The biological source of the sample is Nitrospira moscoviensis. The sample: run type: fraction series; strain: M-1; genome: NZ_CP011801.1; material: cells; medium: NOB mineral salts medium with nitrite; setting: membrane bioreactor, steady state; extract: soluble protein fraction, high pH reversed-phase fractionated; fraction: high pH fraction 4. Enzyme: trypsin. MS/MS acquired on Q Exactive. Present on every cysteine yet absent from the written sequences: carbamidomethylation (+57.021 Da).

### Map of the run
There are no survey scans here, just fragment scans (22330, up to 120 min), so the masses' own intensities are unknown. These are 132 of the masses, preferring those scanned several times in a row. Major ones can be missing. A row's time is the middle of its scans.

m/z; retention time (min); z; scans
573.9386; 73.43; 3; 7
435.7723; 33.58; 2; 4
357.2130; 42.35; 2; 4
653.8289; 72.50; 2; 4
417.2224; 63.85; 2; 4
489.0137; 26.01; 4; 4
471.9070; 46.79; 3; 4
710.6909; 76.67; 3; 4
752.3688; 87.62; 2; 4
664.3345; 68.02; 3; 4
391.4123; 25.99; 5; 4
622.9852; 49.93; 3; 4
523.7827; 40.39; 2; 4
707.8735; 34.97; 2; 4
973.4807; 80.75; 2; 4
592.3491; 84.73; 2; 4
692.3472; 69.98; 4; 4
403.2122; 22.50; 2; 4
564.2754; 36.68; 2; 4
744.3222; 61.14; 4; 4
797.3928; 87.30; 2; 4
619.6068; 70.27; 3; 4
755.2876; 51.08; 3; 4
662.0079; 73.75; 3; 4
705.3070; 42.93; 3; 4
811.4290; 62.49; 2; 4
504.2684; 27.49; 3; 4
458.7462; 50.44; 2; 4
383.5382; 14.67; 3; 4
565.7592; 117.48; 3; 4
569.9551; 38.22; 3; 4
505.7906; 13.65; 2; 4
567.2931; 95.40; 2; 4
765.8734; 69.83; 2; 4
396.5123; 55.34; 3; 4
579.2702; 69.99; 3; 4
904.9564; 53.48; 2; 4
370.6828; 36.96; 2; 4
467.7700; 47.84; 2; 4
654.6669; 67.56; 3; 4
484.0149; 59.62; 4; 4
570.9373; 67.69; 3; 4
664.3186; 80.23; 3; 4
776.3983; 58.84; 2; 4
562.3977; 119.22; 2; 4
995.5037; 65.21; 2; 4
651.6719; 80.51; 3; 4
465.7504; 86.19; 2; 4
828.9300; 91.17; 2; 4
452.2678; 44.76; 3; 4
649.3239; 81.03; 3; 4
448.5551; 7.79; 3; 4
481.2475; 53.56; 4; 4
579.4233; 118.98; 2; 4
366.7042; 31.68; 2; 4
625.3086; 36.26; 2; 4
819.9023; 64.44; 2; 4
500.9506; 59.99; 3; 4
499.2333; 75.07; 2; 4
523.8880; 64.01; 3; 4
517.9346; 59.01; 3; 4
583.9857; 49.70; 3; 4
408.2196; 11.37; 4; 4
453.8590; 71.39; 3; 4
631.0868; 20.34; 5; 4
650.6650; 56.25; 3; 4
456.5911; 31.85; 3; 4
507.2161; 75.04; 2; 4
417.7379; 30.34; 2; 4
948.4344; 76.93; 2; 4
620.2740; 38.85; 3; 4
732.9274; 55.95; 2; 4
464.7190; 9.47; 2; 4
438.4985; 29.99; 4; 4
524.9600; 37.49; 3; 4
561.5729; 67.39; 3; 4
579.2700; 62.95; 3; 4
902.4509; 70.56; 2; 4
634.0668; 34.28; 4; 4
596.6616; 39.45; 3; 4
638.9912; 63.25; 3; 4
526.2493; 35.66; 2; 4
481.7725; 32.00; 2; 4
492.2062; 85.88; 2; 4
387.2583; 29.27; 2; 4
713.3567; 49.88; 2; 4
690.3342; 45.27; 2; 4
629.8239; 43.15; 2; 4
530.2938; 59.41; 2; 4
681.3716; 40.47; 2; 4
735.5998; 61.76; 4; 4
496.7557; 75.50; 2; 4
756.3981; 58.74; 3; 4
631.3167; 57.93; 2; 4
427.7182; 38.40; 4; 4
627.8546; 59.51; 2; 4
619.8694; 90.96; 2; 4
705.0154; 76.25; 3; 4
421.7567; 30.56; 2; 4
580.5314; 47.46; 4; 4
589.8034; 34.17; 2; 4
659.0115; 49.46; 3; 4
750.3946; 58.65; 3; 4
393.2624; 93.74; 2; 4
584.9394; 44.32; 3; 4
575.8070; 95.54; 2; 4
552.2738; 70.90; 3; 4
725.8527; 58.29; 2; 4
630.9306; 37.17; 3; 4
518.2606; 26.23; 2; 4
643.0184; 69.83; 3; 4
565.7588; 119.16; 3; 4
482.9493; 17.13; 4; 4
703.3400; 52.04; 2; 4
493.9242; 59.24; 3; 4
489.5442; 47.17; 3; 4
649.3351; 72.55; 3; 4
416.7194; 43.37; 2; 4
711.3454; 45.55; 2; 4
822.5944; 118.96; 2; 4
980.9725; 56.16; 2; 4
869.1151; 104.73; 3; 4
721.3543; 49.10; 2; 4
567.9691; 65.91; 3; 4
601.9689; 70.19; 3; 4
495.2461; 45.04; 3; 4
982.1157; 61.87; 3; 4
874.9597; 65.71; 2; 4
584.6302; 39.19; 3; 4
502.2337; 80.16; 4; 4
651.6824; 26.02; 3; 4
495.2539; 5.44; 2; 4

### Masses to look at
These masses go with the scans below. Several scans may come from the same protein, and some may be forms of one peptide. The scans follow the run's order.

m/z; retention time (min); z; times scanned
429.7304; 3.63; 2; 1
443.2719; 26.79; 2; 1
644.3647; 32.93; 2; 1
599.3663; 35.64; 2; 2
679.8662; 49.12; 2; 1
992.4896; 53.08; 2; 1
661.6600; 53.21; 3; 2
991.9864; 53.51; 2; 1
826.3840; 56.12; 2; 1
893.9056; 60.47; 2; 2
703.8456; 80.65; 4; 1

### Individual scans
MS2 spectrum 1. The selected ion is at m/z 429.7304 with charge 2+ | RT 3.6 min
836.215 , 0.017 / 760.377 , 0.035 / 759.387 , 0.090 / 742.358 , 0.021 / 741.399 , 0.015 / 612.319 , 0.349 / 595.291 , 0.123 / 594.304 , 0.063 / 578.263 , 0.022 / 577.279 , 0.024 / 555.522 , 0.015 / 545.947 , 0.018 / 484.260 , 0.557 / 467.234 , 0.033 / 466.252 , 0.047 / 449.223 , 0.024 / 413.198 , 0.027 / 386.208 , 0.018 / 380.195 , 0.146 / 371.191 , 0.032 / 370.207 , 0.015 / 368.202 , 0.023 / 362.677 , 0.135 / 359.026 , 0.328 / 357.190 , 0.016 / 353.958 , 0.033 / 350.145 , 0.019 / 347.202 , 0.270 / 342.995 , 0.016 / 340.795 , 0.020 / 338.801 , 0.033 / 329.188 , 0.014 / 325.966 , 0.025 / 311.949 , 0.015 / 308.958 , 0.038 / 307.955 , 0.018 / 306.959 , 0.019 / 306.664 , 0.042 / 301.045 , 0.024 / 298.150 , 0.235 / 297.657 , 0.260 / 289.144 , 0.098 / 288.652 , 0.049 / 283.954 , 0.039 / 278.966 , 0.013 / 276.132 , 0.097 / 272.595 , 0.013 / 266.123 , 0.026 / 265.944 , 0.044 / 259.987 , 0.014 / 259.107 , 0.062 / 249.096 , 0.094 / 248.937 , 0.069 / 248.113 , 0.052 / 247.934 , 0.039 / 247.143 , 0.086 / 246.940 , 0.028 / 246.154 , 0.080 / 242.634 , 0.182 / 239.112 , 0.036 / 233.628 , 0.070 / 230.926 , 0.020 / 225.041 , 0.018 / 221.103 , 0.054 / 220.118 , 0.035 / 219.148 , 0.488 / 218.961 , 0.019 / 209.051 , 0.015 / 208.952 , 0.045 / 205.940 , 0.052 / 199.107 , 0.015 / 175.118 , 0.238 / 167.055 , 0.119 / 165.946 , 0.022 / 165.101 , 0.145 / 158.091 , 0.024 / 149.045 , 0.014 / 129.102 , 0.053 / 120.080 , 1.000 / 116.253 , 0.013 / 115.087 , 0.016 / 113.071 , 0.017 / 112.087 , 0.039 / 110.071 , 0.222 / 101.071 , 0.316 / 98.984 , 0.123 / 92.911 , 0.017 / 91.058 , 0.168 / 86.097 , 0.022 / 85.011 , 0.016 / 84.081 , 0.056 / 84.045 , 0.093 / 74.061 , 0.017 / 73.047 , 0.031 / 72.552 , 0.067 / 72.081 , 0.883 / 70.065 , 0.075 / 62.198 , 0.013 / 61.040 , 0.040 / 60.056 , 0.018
Fragment matches:
| m/z | ion |
|---|---|
| 175.118 | y1 |
| 246.154 | y2 |
| 347.202 | y3 |
| 484.260 | y4 |
| 242.634 | y4^2 |
| 612.319 | y5 |
| 306.664 | y5^2 |
| 759.387 | y6 |
| 380.195 | y6^2 |
| 247.143 | b2 |
| 158.091 | y1-17 |
| 329.188 | y3-18 |
| 466.252 | y4-18 |
| 467.234 | y4-17 |
| 233.628 | y4-18^2 |
| 594.304 | y5-18 |
| 297.657 | y5-18^2 |
| 742.358 | y6-17 |
| 371.191 | y6-18^2 |
| 357.190 | b3-18 |
| 595.291 | b5-18 |
| 298.150 | b5-18^2 |
| 219.148 | a2 |
| 221.103 | internal-HT-18 |
| 239.112 | internal-HT |
| 266.123 | internal-QH |
| 276.132 | internal-FQ |
| 72.081 | immonium V |
| 74.061 | immonium T |
| 84.045 | immonium Q-17 |
| 101.071 | immonium Q |
| 110.071 | immonium H |
| 112.087 | immonium R-17 |
| 120.080 | immonium F |
Likeliest peptide: VFQHTAR
Conf.: 99%

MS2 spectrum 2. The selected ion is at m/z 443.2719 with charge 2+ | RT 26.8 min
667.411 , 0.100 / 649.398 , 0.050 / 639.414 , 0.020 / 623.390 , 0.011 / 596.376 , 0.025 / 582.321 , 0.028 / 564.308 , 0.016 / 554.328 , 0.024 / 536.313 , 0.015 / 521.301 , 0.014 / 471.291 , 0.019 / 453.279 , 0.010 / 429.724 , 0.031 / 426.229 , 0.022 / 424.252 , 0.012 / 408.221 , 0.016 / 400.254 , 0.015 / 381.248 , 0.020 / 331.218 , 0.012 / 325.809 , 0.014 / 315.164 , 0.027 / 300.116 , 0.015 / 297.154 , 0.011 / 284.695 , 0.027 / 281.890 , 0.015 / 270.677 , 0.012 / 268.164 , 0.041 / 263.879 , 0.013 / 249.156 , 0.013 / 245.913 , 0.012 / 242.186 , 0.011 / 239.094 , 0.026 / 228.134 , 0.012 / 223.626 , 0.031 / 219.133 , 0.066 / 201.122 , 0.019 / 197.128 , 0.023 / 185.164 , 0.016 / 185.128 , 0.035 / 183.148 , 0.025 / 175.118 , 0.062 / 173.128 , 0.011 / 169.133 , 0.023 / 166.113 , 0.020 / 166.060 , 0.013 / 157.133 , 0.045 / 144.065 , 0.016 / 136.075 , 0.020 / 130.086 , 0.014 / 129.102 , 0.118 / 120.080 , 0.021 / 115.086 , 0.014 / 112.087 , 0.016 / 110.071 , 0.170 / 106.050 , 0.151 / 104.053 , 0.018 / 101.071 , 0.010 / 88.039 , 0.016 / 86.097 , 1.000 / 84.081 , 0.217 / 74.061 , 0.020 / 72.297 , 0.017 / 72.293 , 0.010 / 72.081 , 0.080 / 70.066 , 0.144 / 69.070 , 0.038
Fragment matches:
| m/z | ion |
|---|---|
| 106.050 | y1 |
| 219.133 | y2 |
| 242.186 | b2 |
| 400.254 | b4 |
| 249.156 | b5^2 |
| 596.376 | b6 |
| 667.411 | b7 |
| 88.039 | y1-18 |
| 201.122 | y2-18 |
| 649.398 | b7-18 |
| 639.414 | a7 |
| 157.133 | internal-AI-28 |
| 169.133 | internal-PV-28 |
| 185.128 | internal-AI |
| 197.128 | internal-PV |
| 268.164 | internal-PVA |
| 381.248 | internal-PVAI |
| 70.066 | immonium P |
| 72.081 | immonium V |
| 74.061 | immonium T |
| 84.081 | immonium K-17 |
| 86.097 | immonium L/I |
Likeliest peptide: IKGTPVAIS
Conf.: 98%

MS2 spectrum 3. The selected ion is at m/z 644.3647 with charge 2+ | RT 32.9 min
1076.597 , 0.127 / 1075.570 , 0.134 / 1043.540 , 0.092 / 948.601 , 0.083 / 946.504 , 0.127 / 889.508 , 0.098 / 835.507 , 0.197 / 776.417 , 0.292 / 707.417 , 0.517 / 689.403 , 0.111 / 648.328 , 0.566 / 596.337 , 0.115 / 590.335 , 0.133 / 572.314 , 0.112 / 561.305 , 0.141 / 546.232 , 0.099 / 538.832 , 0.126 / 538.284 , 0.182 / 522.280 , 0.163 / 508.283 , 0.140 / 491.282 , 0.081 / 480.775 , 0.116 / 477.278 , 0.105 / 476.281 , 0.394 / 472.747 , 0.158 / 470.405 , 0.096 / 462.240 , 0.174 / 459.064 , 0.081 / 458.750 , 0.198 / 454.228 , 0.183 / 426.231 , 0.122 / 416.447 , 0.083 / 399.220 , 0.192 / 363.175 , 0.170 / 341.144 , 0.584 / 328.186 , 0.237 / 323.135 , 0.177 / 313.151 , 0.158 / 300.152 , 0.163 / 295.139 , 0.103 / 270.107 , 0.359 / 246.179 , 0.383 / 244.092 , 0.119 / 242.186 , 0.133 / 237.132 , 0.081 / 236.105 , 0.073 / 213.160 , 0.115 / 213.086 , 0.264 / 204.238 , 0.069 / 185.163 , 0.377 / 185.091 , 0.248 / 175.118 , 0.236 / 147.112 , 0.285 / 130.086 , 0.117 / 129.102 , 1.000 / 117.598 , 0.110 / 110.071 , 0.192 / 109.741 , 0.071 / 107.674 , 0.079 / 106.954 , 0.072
Fragment matches:
| m/z | ion |
|---|---|
| 175.118 | y1 |
| 476.281 | y4 |
| 648.328 | y6 |
| 776.417 | y7 |
| 889.508 | y8 |
| 480.775 | y9^2 |
| 1075.570 | y10 |
| 538.284 | y10^2 |
| 213.160 | b2 |
| 328.186 | b3 |
| 399.220 | b4 |
| 185.163 | a2 |
| 300.152 | internal-LDA |
Likeliest peptide: VLDALKGN(deam)TVTR
Conf.: 98%

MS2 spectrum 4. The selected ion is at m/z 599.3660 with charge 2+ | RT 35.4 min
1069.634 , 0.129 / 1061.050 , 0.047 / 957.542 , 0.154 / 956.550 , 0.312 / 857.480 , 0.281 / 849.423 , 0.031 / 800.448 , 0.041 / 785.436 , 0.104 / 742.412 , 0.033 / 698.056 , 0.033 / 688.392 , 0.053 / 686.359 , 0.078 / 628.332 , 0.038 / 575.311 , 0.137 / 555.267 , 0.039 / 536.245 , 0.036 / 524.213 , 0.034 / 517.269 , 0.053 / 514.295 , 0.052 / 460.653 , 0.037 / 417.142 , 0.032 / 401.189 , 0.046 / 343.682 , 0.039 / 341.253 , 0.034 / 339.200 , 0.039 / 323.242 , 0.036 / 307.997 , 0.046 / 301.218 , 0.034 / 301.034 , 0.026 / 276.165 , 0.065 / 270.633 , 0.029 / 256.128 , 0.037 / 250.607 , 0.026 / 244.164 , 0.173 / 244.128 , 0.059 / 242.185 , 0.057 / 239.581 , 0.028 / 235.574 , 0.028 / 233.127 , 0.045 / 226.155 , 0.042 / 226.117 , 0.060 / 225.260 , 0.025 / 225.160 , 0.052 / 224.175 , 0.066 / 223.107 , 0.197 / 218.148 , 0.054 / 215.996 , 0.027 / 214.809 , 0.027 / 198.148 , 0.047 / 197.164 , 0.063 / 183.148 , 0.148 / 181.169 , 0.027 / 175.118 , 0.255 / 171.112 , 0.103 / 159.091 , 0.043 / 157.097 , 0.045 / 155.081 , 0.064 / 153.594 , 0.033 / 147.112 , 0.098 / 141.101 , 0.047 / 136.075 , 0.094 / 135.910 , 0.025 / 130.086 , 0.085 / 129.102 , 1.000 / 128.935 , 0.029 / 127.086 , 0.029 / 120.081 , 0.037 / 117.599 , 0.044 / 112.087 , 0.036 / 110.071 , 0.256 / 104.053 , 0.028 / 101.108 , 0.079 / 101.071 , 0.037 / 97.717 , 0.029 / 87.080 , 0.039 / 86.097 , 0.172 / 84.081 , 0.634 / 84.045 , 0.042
Fragment matches:
| m/z | ion |
|---|---|
| 175.118 | y1 |
| 517.269 | y4 |
| 857.480 | y8 |
| 956.550 | y9 |
| 1069.634 | y10 |
| 242.185 | b2 |
| 341.253 | b3 |
| 224.175 | b2-18 |
| 225.160 | b2-17 |
| 323.242 | b3-18 |
| 101.108 | a1 |
| 84.045 | immonium Q-17 |
| 84.081 | immonium K-17 |
| 86.097 | immonium L/I |
| 101.071 | immonium Q |
| 112.087 | immonium R-17 |
Likeliest peptide: KLVGGLIVQDR
Conf.: 99%

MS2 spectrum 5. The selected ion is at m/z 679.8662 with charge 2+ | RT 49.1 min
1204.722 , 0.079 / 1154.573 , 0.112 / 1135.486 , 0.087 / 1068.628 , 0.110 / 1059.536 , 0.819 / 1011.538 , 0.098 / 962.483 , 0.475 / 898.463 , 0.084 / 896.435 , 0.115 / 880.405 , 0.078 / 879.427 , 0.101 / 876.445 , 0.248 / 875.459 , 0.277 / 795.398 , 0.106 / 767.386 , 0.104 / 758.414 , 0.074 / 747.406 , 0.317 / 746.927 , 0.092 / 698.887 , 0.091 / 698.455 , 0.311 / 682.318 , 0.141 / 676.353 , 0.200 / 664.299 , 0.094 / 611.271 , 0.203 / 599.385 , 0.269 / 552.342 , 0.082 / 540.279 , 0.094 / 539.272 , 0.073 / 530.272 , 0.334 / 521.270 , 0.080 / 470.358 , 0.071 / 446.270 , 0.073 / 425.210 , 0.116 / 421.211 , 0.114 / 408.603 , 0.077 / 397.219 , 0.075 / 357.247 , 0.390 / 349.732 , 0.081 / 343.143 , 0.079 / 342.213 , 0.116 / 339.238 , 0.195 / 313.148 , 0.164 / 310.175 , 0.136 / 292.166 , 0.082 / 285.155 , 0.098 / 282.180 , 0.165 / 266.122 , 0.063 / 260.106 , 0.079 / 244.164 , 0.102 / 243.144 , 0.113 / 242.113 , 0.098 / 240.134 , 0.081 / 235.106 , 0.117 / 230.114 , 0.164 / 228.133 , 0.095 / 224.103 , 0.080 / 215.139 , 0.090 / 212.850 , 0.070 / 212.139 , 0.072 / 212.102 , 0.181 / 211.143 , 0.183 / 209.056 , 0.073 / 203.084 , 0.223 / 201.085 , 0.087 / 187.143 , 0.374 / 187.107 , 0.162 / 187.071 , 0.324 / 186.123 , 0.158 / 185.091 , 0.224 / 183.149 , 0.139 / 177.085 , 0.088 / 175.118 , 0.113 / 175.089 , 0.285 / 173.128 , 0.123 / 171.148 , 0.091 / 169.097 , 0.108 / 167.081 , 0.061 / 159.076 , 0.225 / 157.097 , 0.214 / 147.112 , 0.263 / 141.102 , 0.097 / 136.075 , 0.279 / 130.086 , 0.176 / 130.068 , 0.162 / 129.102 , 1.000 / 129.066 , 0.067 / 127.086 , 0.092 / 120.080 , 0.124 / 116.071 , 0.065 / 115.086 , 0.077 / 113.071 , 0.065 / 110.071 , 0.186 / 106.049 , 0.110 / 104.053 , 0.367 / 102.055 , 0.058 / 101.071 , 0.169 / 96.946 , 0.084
Fragment matches:
| m/z | ion |
|---|---|
| 175.118 | y1 |
| 446.270 | y4 |
| 676.353 | y6 |
| 875.459 | y9 |
| 962.483 | y10 |
| 1059.536 | y11 |
| 530.272 | y11^2 |
| 187.107 | b2 |
| 521.270 | y11-18^2 |
| 169.097 | b2-18 |
| 282.180 | b3-18 |
| 224.103 | internal-PSG-18 |
| 242.113 | internal-PSG |
| 313.148 | internal-PSGA |
| 102.055 | immonium E |
Likeliest peptide: VSLPSGAATETLGR
Conf.: 99%

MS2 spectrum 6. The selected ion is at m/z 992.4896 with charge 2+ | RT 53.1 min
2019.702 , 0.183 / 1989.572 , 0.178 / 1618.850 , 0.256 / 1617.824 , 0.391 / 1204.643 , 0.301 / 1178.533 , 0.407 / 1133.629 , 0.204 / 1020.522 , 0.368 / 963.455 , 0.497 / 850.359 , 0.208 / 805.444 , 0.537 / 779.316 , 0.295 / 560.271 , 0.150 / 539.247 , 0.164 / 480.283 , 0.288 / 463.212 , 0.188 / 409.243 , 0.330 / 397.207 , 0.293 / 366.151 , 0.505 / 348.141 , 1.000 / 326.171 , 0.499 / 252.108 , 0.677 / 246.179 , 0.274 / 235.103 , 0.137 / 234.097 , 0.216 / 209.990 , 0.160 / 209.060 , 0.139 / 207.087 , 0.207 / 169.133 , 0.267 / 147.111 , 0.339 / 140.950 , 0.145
Fragment matches:
| m/z | ion |
|---|---|
| 147.111 | y1 |
| 246.179 | y2 |
| 409.243 | y3 |
| 480.283 | y4 |
| 805.444 | y7 |
| 1020.522 | y10 |
| 1133.629 | y11 |
| 1204.643 | y12 |
| 1617.824 | y16 |
| 252.108 | b2 |
| 366.151 | b3 |
| 463.212 | b4 |
| 779.316 | b7 |
| 850.359 | b8 |
| 963.455 | b9 |
| 539.247 | b11^2 |
| 1178.533 | b12 |
| 234.097 | b2-18 |
| 348.141 | b3-18 |
| 326.171 | internal-PVE |
| 397.207 | internal-PVEA |
| 560.271 | internal-PVEAY |
Likeliest peptide: HNNPCGVALGGTPVEAYVK as its M+1 isotope
Conf.: 99%

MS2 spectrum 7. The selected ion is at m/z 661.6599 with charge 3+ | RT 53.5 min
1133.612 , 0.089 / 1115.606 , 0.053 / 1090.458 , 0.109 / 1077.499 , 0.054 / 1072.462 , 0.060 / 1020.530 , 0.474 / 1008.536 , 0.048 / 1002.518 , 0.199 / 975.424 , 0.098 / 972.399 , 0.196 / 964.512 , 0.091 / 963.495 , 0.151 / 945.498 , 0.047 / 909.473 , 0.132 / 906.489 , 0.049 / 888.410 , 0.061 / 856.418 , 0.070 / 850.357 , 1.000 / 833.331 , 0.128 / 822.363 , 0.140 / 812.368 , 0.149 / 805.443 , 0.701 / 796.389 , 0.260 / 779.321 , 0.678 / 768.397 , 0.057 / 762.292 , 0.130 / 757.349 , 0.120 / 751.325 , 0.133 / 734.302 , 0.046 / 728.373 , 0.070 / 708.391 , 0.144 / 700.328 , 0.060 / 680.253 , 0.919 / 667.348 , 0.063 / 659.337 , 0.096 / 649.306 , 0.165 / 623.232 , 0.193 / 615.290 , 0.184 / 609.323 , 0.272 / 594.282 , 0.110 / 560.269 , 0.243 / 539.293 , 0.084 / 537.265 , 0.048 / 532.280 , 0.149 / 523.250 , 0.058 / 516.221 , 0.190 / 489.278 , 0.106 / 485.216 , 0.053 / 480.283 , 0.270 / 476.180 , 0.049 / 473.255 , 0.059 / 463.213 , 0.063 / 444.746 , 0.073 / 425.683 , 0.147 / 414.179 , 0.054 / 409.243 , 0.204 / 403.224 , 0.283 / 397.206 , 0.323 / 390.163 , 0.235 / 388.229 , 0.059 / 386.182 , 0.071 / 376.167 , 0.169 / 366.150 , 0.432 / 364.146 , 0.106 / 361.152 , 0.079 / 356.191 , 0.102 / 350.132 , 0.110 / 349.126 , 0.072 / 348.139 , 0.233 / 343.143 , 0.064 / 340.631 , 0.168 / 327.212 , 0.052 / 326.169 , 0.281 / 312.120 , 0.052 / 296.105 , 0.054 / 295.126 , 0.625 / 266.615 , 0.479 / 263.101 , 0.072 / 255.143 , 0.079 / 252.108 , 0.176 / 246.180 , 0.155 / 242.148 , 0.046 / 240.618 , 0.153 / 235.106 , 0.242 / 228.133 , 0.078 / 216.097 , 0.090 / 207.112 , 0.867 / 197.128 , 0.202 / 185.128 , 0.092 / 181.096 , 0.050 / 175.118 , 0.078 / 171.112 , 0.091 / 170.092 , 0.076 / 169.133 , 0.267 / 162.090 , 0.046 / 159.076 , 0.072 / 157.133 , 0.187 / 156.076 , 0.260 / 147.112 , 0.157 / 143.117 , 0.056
Fragment matches:
| m/z | ion |
|---|---|
| 147.112 | y1 |
| 246.180 | y2 |
| 409.243 | y3 |
| 480.283 | y4 |
| 609.323 | y5 |
| 708.391 | y6 |
| 805.443 | y7 |
| 403.224 | y7^2 |
| 906.489 | y8 |
| 1020.530 | y10 |
| 1133.612 | y11 |
| 252.108 | b2 |
| 366.150 | b3 |
| 623.232 | b5 |
| 312.120 | b5^2 |
| 680.253 | b6 |
| 340.631 | b6^2 |
| 779.321 | b7 |
| 390.163 | b7^2 |
| 850.357 | b8 |
| 425.683 | b8^2 |
| 444.746 | y8-18^2 |
| 945.498 | y9-18 |
| 473.255 | y9-18^2 |
| 1002.518 | y10-18 |
| 1115.606 | y11-18 |
| 348.139 | b3-18 |
| 349.126 | b3-17 |
| 762.292 | b7-17 |
| 833.331 | b8-17 |
| 751.325 | a7 |
| 822.363 | a8 |
| 143.117 | internal-VA-28 |
| 157.133 | internal-AL-28 |
| 159.076 | internal-GT |
| 169.133 | internal-PV-28 |
| 171.112 | internal-VA |
| 185.128 | internal-AL |
| 197.128 | internal-PV |
| 207.112 | internal-AY-28 |
| 216.097 | internal-GGT |
| 228.133 | internal-GVA |
| 235.106 | internal-AY |
| 242.148 | internal-ALG |
| 326.169 | internal-PVE |
| 364.146 | internal-EAY |
| 397.206 | internal-PVEA |
| 414.179 | internal-PCGV |
| 463.213 | internal-VEAY |
| 485.216 | internal-PCGVA |
| 560.269 | internal-PVEAY |
| 659.337 | internal-PVEAYV |
Likeliest peptide: HNNPCGVALGGTPVEAYVK
Conf.: 99%

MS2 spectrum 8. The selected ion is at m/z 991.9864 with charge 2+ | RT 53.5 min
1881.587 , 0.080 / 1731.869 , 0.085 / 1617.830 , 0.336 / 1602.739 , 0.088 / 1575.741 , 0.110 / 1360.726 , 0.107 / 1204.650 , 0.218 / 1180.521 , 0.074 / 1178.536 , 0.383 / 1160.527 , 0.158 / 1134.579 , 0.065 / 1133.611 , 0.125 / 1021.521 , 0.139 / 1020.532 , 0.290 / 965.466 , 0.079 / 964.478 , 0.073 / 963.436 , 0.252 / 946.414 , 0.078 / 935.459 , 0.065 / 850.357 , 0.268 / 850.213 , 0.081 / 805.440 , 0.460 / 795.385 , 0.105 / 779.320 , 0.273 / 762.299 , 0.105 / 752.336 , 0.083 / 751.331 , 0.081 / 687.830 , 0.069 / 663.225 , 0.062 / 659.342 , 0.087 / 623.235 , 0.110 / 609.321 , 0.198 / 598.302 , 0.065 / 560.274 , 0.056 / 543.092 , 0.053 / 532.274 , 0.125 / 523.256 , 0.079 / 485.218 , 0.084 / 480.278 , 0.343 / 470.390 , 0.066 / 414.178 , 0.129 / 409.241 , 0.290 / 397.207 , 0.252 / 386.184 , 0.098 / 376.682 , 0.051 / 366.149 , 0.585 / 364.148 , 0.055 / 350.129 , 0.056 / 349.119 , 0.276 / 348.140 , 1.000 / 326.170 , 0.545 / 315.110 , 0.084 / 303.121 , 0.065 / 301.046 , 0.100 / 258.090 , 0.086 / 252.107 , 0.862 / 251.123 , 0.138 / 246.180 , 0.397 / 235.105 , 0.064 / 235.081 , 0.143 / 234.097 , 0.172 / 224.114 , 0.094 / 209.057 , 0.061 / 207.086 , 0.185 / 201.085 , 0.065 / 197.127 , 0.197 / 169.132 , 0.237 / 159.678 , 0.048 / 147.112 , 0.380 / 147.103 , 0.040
The same neutral mass as scan 7, at another charge and at about the same time. Recurring here: scan 7's y1, y2, y3, y4, y5, y7, y10 and y11.
Fragment matches:
| m/z | ion |
|---|---|
| 147.112 | y1 |
| 246.180 | y2 |
| 409.241 | y3 |
| 480.278 | y4 |
| 609.321 | y5 |
| 805.440 | y7 |
| 1020.532 | y10 |
| 1133.611 | y11 |
| 1204.650 | y12 |
| 1360.726 | y14 |
| 1617.830 | y16 |
| 1731.869 | y17 |
| 252.107 | b2 |
| 366.149 | b3 |
| 623.235 | b5 |
| 779.320 | b7 |
| 850.357 | b8 |
| 963.436 | b9 |
| 1178.536 | b12 |
| 687.830 | b14^2 |
| 234.097 | b2-18 |
| 235.081 | b2-17 |
| 348.140 | b3-18 |
| 349.119 | b3-17 |
| 663.225 | b6-17 |
| 762.299 | b7-17 |
| 946.414 | b9-17 |
| 1160.527 | b12-18 |
| 224.114 | a2 |
| 751.331 | a7 |
| 169.132 | internal-PV-28 |
| 197.127 | internal-PV |
| 201.085 | internal-EA |
| 235.105 | internal-AY |
| 258.090 | internal-PC |
| 315.110 | internal-PCG |
| 326.170 | internal-PVE |
| 364.148 | internal-EAY |
| 397.207 | internal-PVEA |
| 414.178 | internal-PCGV |
| 485.218 | internal-PCGVA |
| 598.302 | internal-PCGVAL |
Likeliest peptide: HNNPCGVALGGTPVEAYVK
Conf.: 99%

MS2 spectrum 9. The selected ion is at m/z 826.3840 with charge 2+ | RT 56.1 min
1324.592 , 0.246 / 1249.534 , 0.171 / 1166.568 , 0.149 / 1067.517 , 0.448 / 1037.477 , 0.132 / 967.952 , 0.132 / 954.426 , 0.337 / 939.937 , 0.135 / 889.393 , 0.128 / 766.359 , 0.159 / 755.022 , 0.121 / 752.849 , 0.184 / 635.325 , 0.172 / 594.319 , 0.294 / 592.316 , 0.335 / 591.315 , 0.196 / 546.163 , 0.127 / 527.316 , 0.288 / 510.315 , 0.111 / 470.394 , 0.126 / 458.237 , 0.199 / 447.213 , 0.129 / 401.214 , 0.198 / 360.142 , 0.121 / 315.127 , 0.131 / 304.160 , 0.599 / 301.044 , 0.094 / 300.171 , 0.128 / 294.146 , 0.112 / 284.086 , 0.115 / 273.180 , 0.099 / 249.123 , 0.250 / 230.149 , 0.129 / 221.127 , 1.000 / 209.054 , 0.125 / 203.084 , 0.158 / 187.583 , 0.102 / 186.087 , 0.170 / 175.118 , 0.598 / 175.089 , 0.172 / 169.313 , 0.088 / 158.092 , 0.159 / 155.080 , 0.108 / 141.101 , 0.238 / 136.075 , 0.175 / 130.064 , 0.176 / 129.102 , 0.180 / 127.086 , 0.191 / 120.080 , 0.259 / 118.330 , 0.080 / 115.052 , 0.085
Fragment matches:
| m/z | ion |
|---|---|
| 175.118 | y1 |
| 304.160 | y2 |
| 401.214 | y3 |
| 635.325 | y5 |
| 766.359 | y6 |
| 954.426 | y8 |
| 1067.517 | y9 |
| 1166.568 | y10 |
| 186.087 | b2 |
| 315.127 | b3 |
| 158.092 | a2 |
| 360.142 | internal-MMP |
Likeliest peptide: NAEGNVLGMMPHPER
Conf.: 99%

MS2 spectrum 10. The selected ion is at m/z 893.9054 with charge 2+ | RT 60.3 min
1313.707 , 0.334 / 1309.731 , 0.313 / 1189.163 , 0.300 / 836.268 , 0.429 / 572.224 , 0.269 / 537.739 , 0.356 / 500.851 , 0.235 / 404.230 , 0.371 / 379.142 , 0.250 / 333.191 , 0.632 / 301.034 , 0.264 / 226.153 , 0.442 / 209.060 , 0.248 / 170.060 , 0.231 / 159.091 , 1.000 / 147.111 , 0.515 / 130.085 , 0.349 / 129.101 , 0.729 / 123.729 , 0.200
Fragment matches:
| m/z | ion |
|---|---|
| 147.111 | y1 |
| 333.191 | y2 |
| 404.230 | y3 |
| 226.153 | b2 |
| 129.101 | y1-18 |
| 130.085 | y1-17 |
| 379.142 | internal-CAF |
| 159.091 | immonium W |
Likeliest peptide: KPTDEEYAACAFAWK
Conf.: 90%

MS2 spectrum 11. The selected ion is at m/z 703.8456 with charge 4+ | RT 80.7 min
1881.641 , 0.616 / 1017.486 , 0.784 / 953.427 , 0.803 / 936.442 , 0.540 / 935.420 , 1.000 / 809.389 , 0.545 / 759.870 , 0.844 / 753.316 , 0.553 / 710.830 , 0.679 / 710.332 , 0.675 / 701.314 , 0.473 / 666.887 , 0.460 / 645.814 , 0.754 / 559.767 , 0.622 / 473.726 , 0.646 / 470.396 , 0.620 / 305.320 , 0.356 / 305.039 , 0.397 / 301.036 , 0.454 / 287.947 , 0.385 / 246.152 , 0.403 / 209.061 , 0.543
Fragment matches: -
Likeliest peptide: no confident match

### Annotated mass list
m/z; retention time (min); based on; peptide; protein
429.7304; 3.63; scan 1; VFQHTAR; purH
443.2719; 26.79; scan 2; IKGTPVAIS; purQ
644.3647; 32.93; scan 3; VLDALKGN(deam)TVTR; purH
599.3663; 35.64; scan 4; KLVGGLIVQDR; purH
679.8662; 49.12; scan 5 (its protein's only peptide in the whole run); VSLPSGAATETLGR; tRNA threonylcarbamoyladenosine biosynthesis protein TsaE (A0A0K2GIT3) (rests on one peptide)
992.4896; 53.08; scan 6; HNNPCGVALGGTPVEAYVK as its M+1 isotope; purH
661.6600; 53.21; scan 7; HNNPCGVALGGTPVEAYVK; purH
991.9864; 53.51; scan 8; HNNPCGVALGGTPVEAYVK; purH
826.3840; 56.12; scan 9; NAEGNVLGMMPHPER; purQ
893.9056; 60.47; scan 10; KPTDEEYAACAFAWK; purH
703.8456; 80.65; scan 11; unknown; -

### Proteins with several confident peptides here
- Scans 1, 3, 4, 6, 7, 8 and 10: 5 peptides of Bifunctional purine biosynthesis protein PurH (purH, A0A0K2GBZ2). These scans cover residues 155-166, 176-182, 278-296, 371-381 and 399-413 of its 517 residues.
- Scans 2 and 9: 2 peptides of Phosphoribosylformylglycinamidine synthase subunit PurQ (purQ, A0A0K2G9V6). These scans cover residues 192-206 and 231-239 of its 239 residues.